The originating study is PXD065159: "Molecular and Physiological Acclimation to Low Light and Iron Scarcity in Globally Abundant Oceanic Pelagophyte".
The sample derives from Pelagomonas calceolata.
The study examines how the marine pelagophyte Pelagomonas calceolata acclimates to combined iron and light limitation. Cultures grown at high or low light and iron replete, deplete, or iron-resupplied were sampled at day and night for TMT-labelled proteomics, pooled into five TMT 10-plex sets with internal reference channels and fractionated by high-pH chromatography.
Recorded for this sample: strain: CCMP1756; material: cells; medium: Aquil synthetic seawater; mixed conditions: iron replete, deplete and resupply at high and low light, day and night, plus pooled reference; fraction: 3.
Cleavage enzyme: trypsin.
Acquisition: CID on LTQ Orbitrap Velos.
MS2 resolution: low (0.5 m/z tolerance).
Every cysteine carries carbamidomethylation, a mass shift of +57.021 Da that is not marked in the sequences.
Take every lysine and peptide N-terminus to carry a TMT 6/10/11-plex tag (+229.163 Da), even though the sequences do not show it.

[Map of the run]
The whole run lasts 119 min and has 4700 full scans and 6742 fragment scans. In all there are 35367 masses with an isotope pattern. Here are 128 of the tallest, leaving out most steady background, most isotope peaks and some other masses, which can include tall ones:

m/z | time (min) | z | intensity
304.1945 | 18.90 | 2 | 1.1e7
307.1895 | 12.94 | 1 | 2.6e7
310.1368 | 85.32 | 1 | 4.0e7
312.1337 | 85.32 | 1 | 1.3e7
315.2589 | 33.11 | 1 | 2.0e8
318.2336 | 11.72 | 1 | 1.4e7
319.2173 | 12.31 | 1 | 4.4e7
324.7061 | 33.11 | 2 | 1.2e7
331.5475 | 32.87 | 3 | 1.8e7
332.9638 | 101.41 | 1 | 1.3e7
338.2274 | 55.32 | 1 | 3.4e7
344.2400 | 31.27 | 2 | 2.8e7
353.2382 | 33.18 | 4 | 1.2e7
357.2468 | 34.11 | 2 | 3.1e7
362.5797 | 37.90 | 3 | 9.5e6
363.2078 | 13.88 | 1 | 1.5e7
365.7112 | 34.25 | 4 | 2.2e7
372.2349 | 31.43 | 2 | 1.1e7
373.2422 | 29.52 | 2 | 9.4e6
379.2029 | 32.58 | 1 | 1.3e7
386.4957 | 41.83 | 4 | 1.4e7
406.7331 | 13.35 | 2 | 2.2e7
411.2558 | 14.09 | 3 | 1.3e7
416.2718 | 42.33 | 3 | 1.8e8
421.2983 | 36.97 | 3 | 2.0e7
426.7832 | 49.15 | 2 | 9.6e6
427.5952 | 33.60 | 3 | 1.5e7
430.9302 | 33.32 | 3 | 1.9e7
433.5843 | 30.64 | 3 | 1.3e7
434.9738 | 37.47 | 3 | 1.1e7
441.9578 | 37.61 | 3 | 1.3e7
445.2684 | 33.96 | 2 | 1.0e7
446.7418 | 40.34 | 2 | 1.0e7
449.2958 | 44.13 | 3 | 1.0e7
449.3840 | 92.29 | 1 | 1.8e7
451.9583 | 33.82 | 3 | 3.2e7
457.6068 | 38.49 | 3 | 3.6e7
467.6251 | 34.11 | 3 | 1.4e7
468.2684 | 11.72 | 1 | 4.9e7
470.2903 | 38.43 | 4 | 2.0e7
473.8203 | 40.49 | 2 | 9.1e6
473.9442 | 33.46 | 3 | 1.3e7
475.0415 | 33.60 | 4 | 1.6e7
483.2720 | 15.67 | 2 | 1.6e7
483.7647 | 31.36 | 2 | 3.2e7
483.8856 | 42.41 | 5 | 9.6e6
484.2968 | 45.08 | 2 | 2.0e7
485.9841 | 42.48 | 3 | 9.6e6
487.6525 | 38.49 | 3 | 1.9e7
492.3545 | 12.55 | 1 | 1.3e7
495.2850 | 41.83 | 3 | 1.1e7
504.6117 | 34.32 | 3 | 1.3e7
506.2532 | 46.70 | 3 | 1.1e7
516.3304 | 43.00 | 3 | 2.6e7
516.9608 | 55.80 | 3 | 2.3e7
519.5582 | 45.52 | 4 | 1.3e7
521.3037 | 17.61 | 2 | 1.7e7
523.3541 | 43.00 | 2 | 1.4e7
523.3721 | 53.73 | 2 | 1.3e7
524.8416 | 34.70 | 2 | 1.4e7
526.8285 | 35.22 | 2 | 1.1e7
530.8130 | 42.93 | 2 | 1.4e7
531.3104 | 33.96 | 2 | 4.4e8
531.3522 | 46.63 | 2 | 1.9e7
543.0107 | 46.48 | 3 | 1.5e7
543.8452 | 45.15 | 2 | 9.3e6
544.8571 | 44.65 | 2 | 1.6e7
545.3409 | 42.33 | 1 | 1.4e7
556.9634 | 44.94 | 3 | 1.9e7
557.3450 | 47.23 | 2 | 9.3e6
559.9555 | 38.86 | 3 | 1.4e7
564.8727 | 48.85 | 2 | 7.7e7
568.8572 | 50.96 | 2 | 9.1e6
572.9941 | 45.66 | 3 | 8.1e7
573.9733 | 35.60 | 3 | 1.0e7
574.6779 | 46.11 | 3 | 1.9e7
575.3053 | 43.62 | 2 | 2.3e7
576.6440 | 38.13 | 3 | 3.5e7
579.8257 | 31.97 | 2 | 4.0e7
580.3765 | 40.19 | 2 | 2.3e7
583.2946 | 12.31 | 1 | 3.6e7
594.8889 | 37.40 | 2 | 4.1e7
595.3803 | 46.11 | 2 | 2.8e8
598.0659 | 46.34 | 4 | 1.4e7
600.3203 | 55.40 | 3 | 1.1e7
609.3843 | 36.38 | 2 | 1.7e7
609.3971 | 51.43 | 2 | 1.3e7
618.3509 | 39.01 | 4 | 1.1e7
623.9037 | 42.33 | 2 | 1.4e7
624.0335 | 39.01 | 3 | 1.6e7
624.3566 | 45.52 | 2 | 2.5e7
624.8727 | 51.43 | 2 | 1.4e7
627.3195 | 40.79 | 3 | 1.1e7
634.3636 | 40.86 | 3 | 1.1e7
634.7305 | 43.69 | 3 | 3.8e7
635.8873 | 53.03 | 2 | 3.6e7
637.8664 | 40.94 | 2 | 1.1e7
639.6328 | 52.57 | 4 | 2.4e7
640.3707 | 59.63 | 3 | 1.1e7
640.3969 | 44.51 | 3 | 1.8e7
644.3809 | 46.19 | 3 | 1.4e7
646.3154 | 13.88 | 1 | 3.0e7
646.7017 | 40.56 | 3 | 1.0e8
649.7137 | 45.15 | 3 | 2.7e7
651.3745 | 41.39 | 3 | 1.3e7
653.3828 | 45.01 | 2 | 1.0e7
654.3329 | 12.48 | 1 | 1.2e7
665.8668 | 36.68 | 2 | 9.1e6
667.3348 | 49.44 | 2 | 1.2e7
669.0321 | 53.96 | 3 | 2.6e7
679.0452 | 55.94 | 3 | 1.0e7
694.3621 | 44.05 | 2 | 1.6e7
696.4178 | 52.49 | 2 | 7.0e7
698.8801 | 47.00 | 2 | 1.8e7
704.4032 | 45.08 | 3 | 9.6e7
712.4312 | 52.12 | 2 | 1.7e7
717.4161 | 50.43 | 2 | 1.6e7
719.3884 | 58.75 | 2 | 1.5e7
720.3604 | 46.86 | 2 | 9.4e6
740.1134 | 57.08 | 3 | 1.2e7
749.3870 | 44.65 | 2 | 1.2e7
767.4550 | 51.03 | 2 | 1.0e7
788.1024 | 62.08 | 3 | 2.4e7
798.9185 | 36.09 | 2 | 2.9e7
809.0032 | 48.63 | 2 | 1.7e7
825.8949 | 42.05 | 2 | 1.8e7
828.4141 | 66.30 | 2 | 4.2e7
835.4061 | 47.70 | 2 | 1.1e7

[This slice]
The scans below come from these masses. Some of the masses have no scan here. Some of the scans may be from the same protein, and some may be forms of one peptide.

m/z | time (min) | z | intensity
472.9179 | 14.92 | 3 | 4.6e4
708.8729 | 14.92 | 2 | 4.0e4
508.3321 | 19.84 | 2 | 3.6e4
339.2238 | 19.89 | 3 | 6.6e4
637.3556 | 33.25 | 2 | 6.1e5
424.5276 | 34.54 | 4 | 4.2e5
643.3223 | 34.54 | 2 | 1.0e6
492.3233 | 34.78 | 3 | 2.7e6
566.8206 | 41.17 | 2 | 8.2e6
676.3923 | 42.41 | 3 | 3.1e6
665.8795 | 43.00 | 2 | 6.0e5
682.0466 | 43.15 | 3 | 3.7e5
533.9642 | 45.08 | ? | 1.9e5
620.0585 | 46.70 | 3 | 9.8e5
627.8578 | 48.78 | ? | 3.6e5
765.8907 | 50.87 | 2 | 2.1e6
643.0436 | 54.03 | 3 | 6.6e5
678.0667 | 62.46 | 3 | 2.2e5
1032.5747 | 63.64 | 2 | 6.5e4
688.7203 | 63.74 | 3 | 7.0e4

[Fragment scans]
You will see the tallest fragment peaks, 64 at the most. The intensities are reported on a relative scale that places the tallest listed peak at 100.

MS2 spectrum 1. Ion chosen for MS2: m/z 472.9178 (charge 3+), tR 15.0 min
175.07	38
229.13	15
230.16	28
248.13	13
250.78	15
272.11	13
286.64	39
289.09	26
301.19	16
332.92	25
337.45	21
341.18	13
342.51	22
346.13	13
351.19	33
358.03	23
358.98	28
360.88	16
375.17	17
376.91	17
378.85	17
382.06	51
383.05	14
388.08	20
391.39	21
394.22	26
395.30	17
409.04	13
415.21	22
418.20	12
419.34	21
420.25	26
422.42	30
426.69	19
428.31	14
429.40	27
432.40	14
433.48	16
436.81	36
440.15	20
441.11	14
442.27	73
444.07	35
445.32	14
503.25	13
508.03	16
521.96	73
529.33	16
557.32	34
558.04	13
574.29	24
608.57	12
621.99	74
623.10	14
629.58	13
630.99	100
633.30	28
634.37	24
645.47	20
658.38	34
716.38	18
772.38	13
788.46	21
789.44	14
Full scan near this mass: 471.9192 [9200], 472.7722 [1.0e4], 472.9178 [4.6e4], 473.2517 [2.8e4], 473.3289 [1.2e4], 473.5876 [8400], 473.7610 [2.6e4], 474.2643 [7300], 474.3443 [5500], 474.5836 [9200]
Peptide: ARDEAAAQAER, probability 99%
Annotation: 175.07 [y1] | 375.17 [y3] | 503.25 [y4] | 574.29 [y5] | 645.47 [y6] | 716.38 [y7] | 358.98 [y7++] | 301.19 [b1] | 286.64 [b3++] | 351.19 [b4++] | 772.38 [b5] | 422.42 [b6++] | 521.96 [b8++] | 557.32 [b9++] | 621.99 [b10++] | 429.40 [a2]

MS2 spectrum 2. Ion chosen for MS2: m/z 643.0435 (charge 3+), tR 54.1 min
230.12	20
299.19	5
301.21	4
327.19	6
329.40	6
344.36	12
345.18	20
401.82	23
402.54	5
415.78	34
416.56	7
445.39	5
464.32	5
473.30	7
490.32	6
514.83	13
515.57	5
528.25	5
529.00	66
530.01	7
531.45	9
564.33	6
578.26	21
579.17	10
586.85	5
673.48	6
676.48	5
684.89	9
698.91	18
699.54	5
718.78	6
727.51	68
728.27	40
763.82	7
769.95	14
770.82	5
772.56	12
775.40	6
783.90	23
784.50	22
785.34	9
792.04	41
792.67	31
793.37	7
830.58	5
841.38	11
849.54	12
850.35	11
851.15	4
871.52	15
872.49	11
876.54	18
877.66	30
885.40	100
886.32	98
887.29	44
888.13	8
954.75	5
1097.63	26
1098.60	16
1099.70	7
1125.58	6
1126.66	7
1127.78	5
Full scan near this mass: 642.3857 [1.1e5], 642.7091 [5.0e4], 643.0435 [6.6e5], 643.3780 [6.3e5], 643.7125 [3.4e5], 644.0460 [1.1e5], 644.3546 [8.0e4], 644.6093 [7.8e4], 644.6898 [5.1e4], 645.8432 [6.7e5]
Peptide: DGAKPEVQLGIWR, probability 99%
Annotation: 531.45 [y4] | 772.56 [y6] | 871.52 [y7] | 1097.63 [y9] | 792.04 [y12++] | 345.18 [b1] | 473.30 [b3] | 830.58 [b4] | 415.78 [b4++] | 464.32 [b5++] | 529.00 [b6++] | 578.26 [b7++] | 698.91 [b9++] | 727.51 [b10++] | 783.90 [b11++] | 1098.60 [y9 isotope]

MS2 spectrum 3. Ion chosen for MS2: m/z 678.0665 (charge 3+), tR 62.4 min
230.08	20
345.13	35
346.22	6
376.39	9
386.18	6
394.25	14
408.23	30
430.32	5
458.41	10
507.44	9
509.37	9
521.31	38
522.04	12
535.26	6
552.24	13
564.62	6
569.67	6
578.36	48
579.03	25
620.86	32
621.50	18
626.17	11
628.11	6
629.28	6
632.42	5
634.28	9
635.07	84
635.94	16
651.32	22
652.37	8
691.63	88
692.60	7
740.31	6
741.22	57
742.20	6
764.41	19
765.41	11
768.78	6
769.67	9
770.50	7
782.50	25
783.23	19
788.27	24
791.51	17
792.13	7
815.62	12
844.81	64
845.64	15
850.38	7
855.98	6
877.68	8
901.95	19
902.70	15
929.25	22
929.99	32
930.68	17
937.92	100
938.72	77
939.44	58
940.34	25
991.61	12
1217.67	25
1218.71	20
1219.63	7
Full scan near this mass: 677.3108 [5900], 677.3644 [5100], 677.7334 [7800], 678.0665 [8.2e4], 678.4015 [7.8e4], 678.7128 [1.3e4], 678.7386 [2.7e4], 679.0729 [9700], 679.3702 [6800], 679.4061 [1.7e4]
Peptide: DIKPENLLVTFER, probability 99%
Annotation: 552.24 [y4] | 651.32 [y5] | 764.41 [y6] | 877.68 [y7] | 991.61 [y8] | 1217.67 [y10] | 788.27 [y11++] | 844.81 [y12++] | 345.13 [b1] | 458.41 [b2] | 815.62 [b3] | 408.23 [b3++] | 521.31 [b5++] | 578.36 [b6++] | 635.07 [b7++] | 691.63 [b8++] | 741.22 [b9++] | 791.51 [b10++] | 929.99 [b12++] | 535.26 [y4-NH3] | 634.28 [y5-NH3] | 782.50 [b10-H2O++] | 855.98 [b11-H2O++] | 652.37 [y5 isotope] | 765.41 [y6 isotope] | 1218.71 [y10 isotope]

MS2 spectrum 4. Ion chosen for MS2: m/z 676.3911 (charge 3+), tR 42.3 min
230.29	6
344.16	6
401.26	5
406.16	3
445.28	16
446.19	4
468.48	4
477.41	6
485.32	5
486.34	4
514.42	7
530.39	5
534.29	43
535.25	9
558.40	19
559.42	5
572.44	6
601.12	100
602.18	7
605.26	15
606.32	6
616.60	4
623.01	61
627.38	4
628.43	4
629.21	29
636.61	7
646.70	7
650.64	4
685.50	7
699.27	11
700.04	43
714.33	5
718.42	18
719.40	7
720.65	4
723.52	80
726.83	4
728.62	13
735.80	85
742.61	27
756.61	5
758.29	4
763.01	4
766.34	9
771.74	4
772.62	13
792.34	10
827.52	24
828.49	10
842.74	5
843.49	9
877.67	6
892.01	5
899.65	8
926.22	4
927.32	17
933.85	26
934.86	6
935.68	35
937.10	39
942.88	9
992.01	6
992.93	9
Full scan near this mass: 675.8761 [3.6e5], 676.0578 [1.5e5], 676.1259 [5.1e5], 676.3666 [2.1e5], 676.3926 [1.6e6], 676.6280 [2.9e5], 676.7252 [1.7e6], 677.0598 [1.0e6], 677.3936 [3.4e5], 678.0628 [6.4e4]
Peptide: NTIPGDKSALSPGGVR, probability 90%
Annotation: 485.32 [y5] | 572.44 [y6] | 685.50 [y7] | 756.61 [y8] | 843.49 [y9] | 601.12 [y10++] | 735.80 [y13++] | 792.34 [y14++] | 842.74 [y15++] | 344.16 [b1] | 445.28 [b2] | 558.40 [b3] | 827.52 [b6] | 636.61 [b8++] | 728.62 [b10++] | 877.67 [b14++] | 927.32 [b15++] | 530.39 [a3] | 446.19 [b2 isotope] | 559.42 [b3 isotope] | 828.49 [b6 isotope]

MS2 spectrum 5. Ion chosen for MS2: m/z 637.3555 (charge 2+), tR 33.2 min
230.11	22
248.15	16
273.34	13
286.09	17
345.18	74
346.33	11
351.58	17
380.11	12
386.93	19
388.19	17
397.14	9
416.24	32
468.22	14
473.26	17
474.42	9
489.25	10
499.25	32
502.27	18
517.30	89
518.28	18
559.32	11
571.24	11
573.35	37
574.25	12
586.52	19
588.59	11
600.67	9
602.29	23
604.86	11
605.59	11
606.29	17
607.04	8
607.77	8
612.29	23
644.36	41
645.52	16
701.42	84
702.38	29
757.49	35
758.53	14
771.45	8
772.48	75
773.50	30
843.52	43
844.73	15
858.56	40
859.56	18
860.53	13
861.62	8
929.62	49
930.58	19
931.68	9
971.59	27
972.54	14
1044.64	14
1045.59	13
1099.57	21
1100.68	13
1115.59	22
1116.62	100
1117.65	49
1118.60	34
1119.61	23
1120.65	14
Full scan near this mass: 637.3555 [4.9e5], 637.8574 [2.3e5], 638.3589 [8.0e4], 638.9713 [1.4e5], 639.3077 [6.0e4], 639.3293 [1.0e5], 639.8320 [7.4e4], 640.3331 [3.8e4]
Peptide: DATIAAAQQR, probability 99%
Annotation: 502.27 [y4] | 573.35 [y5] | 644.36 [y6] | 757.49 [y7] | 858.56 [y8] | 929.62 [y9] | 345.18 [b1] | 416.24 [b2] | 517.30 [b3] | 701.42 [b5] | 772.48 [b6] | 843.52 [b7] | 971.59 [b8] | 1099.57 [b9] | 499.25 [b3-H2O] | 388.19 [a2] | 489.25 [a3] | 518.28 [b3 isotope] | 574.25 [y5 isotope] | 645.52 [y6 isotope] | 702.38 [b5 isotope] | 758.53 [y7 isotope] | 773.50 [b6 isotope] | 859.56 [y8 isotope] | 930.58 [y9 isotope] | 972.54 [b8 isotope] | 1100.68 [b9 isotope]

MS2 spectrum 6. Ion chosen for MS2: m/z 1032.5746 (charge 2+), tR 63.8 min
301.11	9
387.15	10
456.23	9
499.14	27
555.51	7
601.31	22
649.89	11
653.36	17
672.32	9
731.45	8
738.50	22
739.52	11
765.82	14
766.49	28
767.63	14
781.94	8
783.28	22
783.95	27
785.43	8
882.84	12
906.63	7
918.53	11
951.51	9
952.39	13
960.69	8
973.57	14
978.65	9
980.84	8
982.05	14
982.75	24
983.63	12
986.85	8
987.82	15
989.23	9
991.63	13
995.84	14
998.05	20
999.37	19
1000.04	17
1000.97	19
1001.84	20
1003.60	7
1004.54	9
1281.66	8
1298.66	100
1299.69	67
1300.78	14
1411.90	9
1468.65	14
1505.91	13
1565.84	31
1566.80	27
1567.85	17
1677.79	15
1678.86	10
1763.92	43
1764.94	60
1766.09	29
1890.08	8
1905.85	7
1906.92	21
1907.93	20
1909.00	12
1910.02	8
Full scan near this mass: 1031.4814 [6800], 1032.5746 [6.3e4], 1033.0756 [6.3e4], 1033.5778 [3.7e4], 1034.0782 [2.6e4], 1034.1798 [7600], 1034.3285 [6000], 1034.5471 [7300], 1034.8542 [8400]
Peptide: APTPGLPANCALLGDIVR, probability 99%
Annotation: 387.15 [y3] | 672.32 [y6] | 785.43 [y7] | 601.31 [y11++] | 1298.66 [y12] | 649.89 [y12++] | 1468.65 [y14] | 1565.84 [y15] | 1763.92 [y17] | 301.11 [b1] | 499.14 [b3] | 653.36 [b5] | 766.49 [b6] | 1505.91 [b13] | 1677.79 [b15] | 1890.08 [b17] | 1281.66 [y12-NH3] | 738.50 [a6] | 906.63 [a8] | 767.63 [b6 isotope] | 1299.69 [y12 isotope] | 1566.80 [y15 isotope] | 1678.86 [b15 isotope]

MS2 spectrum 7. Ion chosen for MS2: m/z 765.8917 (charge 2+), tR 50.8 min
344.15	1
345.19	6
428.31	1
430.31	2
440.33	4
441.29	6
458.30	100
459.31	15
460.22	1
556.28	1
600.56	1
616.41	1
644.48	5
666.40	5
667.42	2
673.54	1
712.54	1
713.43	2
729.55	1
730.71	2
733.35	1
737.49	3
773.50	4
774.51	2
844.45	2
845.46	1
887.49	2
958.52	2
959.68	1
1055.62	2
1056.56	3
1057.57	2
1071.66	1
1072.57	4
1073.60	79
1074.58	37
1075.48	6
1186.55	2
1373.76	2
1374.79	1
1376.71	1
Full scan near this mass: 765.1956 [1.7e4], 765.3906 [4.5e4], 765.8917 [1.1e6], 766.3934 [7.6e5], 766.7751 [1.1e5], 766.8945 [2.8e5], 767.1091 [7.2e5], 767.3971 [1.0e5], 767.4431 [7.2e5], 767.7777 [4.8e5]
Peptide: DLWEANDPSVR, probability 99%
Annotation: 1073.60 [y9] | 1186.55 [y10] | 345.19 [b1] | 644.48 [b3] | 773.50 [b4] | 844.45 [b5] | 958.52 [b6] | 430.31 [a2] | 616.41 [a3] | 458.30 [y4 or b2] | 774.51 [b4 isotope] | 845.46 [b5 isotope] | 959.68 [b6 isotope] | 1074.58 [y9 isotope]

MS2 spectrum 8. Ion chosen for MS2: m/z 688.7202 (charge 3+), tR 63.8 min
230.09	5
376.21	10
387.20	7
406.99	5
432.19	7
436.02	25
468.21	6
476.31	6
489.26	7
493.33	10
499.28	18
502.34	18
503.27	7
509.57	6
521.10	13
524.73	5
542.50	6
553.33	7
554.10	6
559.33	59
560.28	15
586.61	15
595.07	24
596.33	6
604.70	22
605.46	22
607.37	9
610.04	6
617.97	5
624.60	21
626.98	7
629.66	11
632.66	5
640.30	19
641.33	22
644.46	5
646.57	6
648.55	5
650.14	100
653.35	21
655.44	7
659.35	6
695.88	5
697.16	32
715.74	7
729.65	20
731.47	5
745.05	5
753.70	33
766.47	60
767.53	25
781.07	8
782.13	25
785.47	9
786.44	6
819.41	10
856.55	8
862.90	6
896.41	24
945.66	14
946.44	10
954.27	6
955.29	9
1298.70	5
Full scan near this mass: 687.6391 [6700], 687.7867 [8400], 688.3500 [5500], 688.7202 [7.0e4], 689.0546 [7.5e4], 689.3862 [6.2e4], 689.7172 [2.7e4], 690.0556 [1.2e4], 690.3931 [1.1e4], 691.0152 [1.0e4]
The same neutral mass as scan 6, in a different charge state and at about the same time. Recurring here: that scan's b3, b5, b6, y3, y7, y12 and y12++.
Peptide: APTPGLPANCALLGDIVR, probability 99%
Annotation: 387.20 [y3] | 502.34 [y4] | 559.33 [y5] | 785.47 [y7] | 856.55 [y8] | 1298.70 [y12] | 650.14 [y12++] | 499.28 [b3] | 596.33 [b4] | 653.35 [b5] | 766.47 [b6] | 524.73 [b9++] | 604.70 [b10++] | 640.30 [b11++] | 697.16 [b12++] | 753.70 [b13++] | 782.13 [b14++] | 896.41 [b16++] | 945.66 [b17++] | 655.44 [y6-NH3] | 641.33 [y12-NH3++ or y12-H2O++] | 503.27 [y4 isotope] | 560.28 [y5 isotope] | 786.44 [y7 isotope]

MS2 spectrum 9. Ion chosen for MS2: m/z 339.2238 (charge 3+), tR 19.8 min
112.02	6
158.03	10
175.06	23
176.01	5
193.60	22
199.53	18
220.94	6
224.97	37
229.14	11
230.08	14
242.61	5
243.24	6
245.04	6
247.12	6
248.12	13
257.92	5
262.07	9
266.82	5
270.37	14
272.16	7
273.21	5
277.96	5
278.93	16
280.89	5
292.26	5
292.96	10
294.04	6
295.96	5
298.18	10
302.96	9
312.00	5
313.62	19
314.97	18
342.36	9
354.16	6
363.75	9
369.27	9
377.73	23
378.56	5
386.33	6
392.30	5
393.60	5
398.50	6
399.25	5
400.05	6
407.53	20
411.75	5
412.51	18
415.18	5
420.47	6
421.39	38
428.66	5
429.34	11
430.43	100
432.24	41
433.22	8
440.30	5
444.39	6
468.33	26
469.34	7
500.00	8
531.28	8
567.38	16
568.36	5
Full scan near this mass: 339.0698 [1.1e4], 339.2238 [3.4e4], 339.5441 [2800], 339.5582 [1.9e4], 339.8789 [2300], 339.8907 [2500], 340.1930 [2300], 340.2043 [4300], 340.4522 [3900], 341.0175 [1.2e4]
Peptide: RVVVASR, probability 99%
Annotation: 175.06 [y1] | 262.07 [y2] | 432.24 [y4] | 531.28 [y5] | 386.33 [b1] | 193.60 [b1++] | 292.96 [b3++] | 342.36 [b4++] | 377.73 [b5++] | 421.39 [b6++] | 468.33 [b2-NH3] | 567.38 [b3-NH3] | 433.22 [y4 isotope] | 469.34 [b2-NH3 isotope] | 568.36 [b3-NH3 isotope]

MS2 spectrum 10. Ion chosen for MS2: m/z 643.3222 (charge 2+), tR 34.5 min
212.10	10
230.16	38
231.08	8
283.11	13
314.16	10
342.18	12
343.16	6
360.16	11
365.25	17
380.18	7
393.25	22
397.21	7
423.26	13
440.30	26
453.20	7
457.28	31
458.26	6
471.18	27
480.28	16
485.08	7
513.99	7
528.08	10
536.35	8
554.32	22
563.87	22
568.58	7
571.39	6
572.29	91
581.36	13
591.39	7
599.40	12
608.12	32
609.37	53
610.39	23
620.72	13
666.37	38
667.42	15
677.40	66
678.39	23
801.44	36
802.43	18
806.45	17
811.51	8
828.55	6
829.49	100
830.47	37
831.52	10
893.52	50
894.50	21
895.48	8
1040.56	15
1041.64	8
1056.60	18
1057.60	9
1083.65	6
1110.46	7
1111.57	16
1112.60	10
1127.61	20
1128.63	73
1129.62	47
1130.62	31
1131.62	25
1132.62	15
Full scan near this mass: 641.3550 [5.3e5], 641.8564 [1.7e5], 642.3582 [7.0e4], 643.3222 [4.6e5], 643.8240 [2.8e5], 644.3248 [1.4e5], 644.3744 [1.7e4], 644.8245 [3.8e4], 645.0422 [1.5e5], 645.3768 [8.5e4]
Peptide: YSEGYPNAR, probability 99%
Annotation: 360.16 [y3] | 457.28 [y4] | 677.40 [y6] | 806.45 [y7] | 893.52 [y8] | 393.25 [b1] | 480.28 [b2] | 609.37 [b3] | 666.37 [b4] | 829.49 [b5] | 1040.56 [b7] | 1111.57 [b8] | 342.18 [y3-H2O] | 440.30 [y4-NH3] | 591.39 [b3-H2O] | 811.51 [b5-H2O] | 365.25 [a1] | 581.36 [a3] | 1083.65 [a8] | 458.26 [y4 isotope] | 610.39 [b3 isotope] | 667.42 [b4 isotope] | 678.39 [y6 isotope] | 830.47 [b5 isotope] | 894.50 [y8 isotope] | 1041.64 [b7 isotope] | 1112.60 [b8 isotope]

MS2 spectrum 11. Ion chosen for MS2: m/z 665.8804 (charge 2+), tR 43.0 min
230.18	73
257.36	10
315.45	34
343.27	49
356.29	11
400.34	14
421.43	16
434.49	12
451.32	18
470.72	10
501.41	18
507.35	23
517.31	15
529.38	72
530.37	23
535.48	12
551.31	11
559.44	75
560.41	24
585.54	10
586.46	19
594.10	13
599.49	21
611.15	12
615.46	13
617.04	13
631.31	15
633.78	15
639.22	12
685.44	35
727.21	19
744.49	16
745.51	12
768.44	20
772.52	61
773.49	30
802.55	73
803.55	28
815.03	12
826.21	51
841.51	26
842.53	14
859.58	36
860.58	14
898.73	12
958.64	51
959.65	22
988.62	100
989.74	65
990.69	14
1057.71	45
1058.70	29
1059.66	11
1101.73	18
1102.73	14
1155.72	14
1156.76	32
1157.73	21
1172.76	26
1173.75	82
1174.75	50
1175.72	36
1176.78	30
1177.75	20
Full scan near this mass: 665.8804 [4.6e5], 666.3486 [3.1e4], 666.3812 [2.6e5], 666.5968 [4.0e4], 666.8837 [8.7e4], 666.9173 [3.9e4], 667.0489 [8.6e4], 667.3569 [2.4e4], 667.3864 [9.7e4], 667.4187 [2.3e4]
Peptide: IGEGGESVVVR, probability 99%
Annotation: 559.44 [y5] | 745.51 [y7] | 802.55 [y8] | 988.62 [y10] | 343.27 [b1] | 400.34 [b2] | 529.38 [b3] | 586.46 [b4] | 772.52 [b6] | 859.58 [b7] | 958.64 [b8] | 1057.71 [b9] | 1156.76 [b10] | 356.29 [y3-NH3] | 841.51 [b7-H2O] | 315.45 [a1] | 501.41 [a3] | 615.46 [a5] | 744.49 [a6] | 530.37 [b3 isotope] | 560.41 [y5 isotope] | 773.49 [b6 isotope] | 803.55 [y8 isotope] | 842.53 [b7-H2O isotope] | 860.58 [b7 isotope] | 959.65 [b8 isotope] | 989.74 [y10 isotope] | 1058.70 [b9 isotope] | 1157.73 [b10 isotope]

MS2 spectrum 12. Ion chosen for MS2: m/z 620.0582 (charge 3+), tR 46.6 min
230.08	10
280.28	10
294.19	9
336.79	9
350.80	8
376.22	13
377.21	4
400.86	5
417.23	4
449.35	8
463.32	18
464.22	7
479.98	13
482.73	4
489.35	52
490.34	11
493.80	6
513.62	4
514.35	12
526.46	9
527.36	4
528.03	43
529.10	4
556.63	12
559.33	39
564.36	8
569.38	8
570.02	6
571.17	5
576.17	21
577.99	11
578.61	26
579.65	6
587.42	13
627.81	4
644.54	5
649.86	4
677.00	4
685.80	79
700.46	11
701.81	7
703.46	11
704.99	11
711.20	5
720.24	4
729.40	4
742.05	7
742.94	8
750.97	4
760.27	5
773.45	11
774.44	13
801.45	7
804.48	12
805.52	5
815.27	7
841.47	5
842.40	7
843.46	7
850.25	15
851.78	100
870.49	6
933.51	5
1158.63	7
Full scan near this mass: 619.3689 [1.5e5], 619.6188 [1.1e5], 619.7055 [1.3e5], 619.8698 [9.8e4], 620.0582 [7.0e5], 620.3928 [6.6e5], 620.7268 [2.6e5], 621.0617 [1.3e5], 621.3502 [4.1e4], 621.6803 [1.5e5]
Peptide: KLPQETVDLK, probability 99%
Annotation: 376.22 [y1] | 489.35 [y2] | 703.46 [y4] | 804.48 [y5] | 933.51 [y6] | 1158.63 [y8] | 587.42 [b1] | 294.19 [b1++] | 700.46 [b2] | 350.80 [b2++] | 463.32 [b4++] | 528.03 [b5++] | 578.61 [b6++] | 685.80 [b8++] | 742.05 [b9++] | 569.38 [b6-H2O++] | 559.33 [a1] | 377.21 [y1 isotope] | 490.34 [y2 isotope] | 805.52 [y5 isotope]

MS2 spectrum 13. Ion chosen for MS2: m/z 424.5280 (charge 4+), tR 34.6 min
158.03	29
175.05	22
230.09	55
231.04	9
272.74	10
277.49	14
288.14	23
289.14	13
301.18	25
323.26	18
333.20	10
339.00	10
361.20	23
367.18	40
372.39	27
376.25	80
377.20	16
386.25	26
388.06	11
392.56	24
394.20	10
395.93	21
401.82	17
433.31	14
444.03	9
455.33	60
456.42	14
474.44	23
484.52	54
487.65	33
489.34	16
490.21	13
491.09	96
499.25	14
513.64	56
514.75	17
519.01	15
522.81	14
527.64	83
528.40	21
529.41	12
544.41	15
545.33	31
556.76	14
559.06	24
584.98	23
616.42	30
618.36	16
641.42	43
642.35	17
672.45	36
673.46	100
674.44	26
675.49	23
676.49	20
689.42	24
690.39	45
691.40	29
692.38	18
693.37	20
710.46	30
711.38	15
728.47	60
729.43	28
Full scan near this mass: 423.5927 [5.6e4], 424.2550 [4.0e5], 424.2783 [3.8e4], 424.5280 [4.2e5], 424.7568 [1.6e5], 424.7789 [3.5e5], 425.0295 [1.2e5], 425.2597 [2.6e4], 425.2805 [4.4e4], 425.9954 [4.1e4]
Peptide: ALINSHPKK, probability 99%
Annotation: 376.25 [y1] | 484.52 [y4++] | 584.98 [y6++] | 301.18 [b1] | 728.47 [b5] | 433.31 [b6++] | 386.25 [a2] | 641.42 [b4 or y7++] | 377.20 [y1 isotope] | 729.43 [b5 isotope]

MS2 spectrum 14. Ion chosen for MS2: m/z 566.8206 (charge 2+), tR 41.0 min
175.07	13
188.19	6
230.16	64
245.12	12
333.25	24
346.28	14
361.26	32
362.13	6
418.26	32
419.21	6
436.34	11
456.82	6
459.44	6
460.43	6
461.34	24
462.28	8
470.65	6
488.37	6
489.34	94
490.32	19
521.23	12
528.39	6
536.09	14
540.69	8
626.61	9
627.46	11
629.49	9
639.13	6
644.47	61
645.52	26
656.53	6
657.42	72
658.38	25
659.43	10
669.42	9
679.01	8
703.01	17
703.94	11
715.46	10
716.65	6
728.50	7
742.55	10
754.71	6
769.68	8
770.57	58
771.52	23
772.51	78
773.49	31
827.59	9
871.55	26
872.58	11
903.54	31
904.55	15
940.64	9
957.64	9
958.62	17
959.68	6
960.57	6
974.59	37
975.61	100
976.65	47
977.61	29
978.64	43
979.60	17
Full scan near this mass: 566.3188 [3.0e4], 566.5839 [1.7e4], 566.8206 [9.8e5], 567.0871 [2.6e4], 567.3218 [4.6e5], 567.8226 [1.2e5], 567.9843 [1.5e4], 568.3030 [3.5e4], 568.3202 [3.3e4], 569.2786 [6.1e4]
Peptide: MGAPALTSR, probability 99%
Annotation: 175.07 [y1] | 644.47 [y6] | 715.46 [y7] | 772.51 [y8] | 361.26 [b1] | 418.26 [b2] | 489.34 [b3] | 657.42 [b5] | 770.57 [b6] | 871.55 [b7] | 958.62 [b8] | 346.28 [y3-NH3] | 459.44 [y4-NH3] | 940.64 [b8-H2O] | 333.25 [a1] | 461.34 [a3] | 742.55 [a6] | 362.13 [b1 isotope] | 419.21 [b2 isotope] | 490.32 [b3 isotope] | 645.52 [y6 isotope] | 658.38 [b5 isotope] | 716.65 [y7 isotope] | 771.52 [b6 isotope] | 773.49 [y8 isotope] | 872.58 [b7 isotope] | 959.68 [b8 isotope]

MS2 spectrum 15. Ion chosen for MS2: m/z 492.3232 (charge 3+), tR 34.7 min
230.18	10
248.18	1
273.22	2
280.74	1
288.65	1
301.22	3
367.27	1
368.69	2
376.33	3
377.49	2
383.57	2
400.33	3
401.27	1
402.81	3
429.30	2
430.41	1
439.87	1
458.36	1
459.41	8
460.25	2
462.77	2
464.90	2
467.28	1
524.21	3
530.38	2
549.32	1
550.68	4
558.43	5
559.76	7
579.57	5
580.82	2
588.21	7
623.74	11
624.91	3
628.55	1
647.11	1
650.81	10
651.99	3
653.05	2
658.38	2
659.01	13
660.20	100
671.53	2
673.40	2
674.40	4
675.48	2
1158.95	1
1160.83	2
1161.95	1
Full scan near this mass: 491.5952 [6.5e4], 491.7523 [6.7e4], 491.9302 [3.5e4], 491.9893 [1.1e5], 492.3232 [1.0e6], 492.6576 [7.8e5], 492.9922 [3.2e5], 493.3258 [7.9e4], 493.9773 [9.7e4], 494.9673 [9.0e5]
Peptide: AQEIAKK, probability 98%
Annotation: 376.33 [y1] | 402.81 [y3++] | 459.41 [y4++] | 524.21 [y5++] | 588.21 [y6++] | 301.22 [b1] | 429.30 [b2] | 558.43 [b3] | 550.68 [b6++]

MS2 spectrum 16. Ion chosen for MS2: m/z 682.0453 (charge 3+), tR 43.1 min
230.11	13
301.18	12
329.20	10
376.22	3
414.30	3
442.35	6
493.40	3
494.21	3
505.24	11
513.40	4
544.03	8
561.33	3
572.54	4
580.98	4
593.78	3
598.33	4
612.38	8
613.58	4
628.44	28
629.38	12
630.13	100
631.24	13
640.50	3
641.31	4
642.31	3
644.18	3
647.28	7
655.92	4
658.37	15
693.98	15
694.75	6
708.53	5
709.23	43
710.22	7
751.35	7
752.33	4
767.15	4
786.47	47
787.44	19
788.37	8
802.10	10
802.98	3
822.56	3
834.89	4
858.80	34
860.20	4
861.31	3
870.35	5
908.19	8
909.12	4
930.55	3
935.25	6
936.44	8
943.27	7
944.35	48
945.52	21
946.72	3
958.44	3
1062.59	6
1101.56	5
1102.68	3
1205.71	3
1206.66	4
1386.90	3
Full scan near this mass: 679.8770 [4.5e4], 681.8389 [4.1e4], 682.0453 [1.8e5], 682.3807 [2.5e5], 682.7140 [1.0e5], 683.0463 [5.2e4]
Peptide: VLADKTGDGAPPSAMR, probability 99%
Annotation: 561.33 [y5] | 658.37 [y6] | 786.47 [y8] | 958.44 [y10] | 709.23 [y12++] | 802.10 [y14++] | 858.80 [y15++] | 329.20 [b1] | 442.35 [b2] | 513.40 [b3] | 628.44 [b4] | 493.40 [b5++] | 544.03 [b6++] | 630.13 [b8++] | 1386.90 [b10] | 693.98 [b10++] | 641.31 [y6-NH3] | 301.18 [a1] | 414.30 [a2] | 629.38 [b4 isotope] | 787.44 [y8 isotope]

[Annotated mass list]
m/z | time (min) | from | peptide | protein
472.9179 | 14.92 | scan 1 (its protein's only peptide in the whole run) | ARDEAAAQAER | MYND-type domain-containing protein (A0A8J2X6J2) (rests on one peptide)
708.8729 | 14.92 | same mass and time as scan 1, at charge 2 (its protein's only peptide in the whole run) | ARDEAAAQAER | MYND-type domain-containing protein (A0A8J2X6J2) (rests on one peptide)
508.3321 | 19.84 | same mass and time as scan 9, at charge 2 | RVVVASR | Uncharacterized protein (A0A8J2X1A9)
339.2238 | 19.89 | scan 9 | RVVVASR | Uncharacterized protein (A0A8J2X1A9)
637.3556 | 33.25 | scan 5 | DATIAAAQQR | Uncharacterized protein (A0A8J2WWW1)
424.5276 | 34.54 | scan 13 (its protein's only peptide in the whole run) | ALINSHPKK | RelA/SpoT domain-containing protein (A0A8J2SQB9) (rests on one peptide)
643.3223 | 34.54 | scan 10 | YSEGYPNAR | Serine hydroxymethyltransferase (A0A8J2WI69)
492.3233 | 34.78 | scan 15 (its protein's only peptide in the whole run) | AQEIAKK | Nucleoid-associated protein (A0A8J2SZN7) (rests on one peptide)
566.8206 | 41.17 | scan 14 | MGAPALTSR | Serine hydroxymethyltransferase (A0A8J2WI69)
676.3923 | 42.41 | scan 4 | NTIPGDKSALSPGGVR | Serine hydroxymethyltransferase (A0A8J2WI69)
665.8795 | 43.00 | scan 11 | IGEGGESVVVR | Uncharacterized protein (A0A8J2X1A9)
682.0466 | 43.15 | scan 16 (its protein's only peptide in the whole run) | VLADKTGDGAPPSAMR | Intraflagellar transport protein 52 homolog (A0A7S3ZRS8) (rests on one peptide)
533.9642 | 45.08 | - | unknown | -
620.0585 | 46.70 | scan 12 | KLPQETVDLK | Uncharacterized protein (A0A8J2WQM8)
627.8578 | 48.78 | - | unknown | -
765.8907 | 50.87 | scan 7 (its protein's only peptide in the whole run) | DLWEANDPSVR | Uncharacterized protein (A0A7S3ZV04) (rests on one peptide)
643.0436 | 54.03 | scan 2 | DGAKPEVQLGIWR | Uncharacterized protein (A0A8J2WQM8)
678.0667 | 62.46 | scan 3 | DIKPENLLVTFER | Protein kinase domain-containing protein (A0A8J2SAY2)
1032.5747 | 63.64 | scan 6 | APTPGLPANCALLGDIVR | Protein kinase domain-containing protein (A0A8J2SAY2)
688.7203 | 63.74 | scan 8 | APTPGLPANCALLGDIVR | Protein kinase domain-containing protein (A0A8J2SAY2)

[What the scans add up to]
- Scans 2 and 12: 2 peptides of Uncharacterized protein (PECAL_5P12220, A0A8J2WQM8). These scans cover residues 72-81 and 175-187 of its 218 residues.
- Scans 3, 6 and 8: 2 peptides of Protein kinase domain-containing protein (PECAL_2P14940, A0A8J2SAY2). These scans cover residues 167-179 and 353-370 of its 555 residues.
- Scans 4, 10 and 14: 3 peptides of Serine hydroxymethyltransferase (PECAL_2P26340, A0A8J2WI69). These scans cover residues 91-99 and 400-424 of its 493 residues.
- Scans 9 and 11: 2 peptides of Uncharacterized protein (PECAL_4P19020, A0A8J2X1A9). These scans cover residues 265-271 and 306-316 of its 495 residues.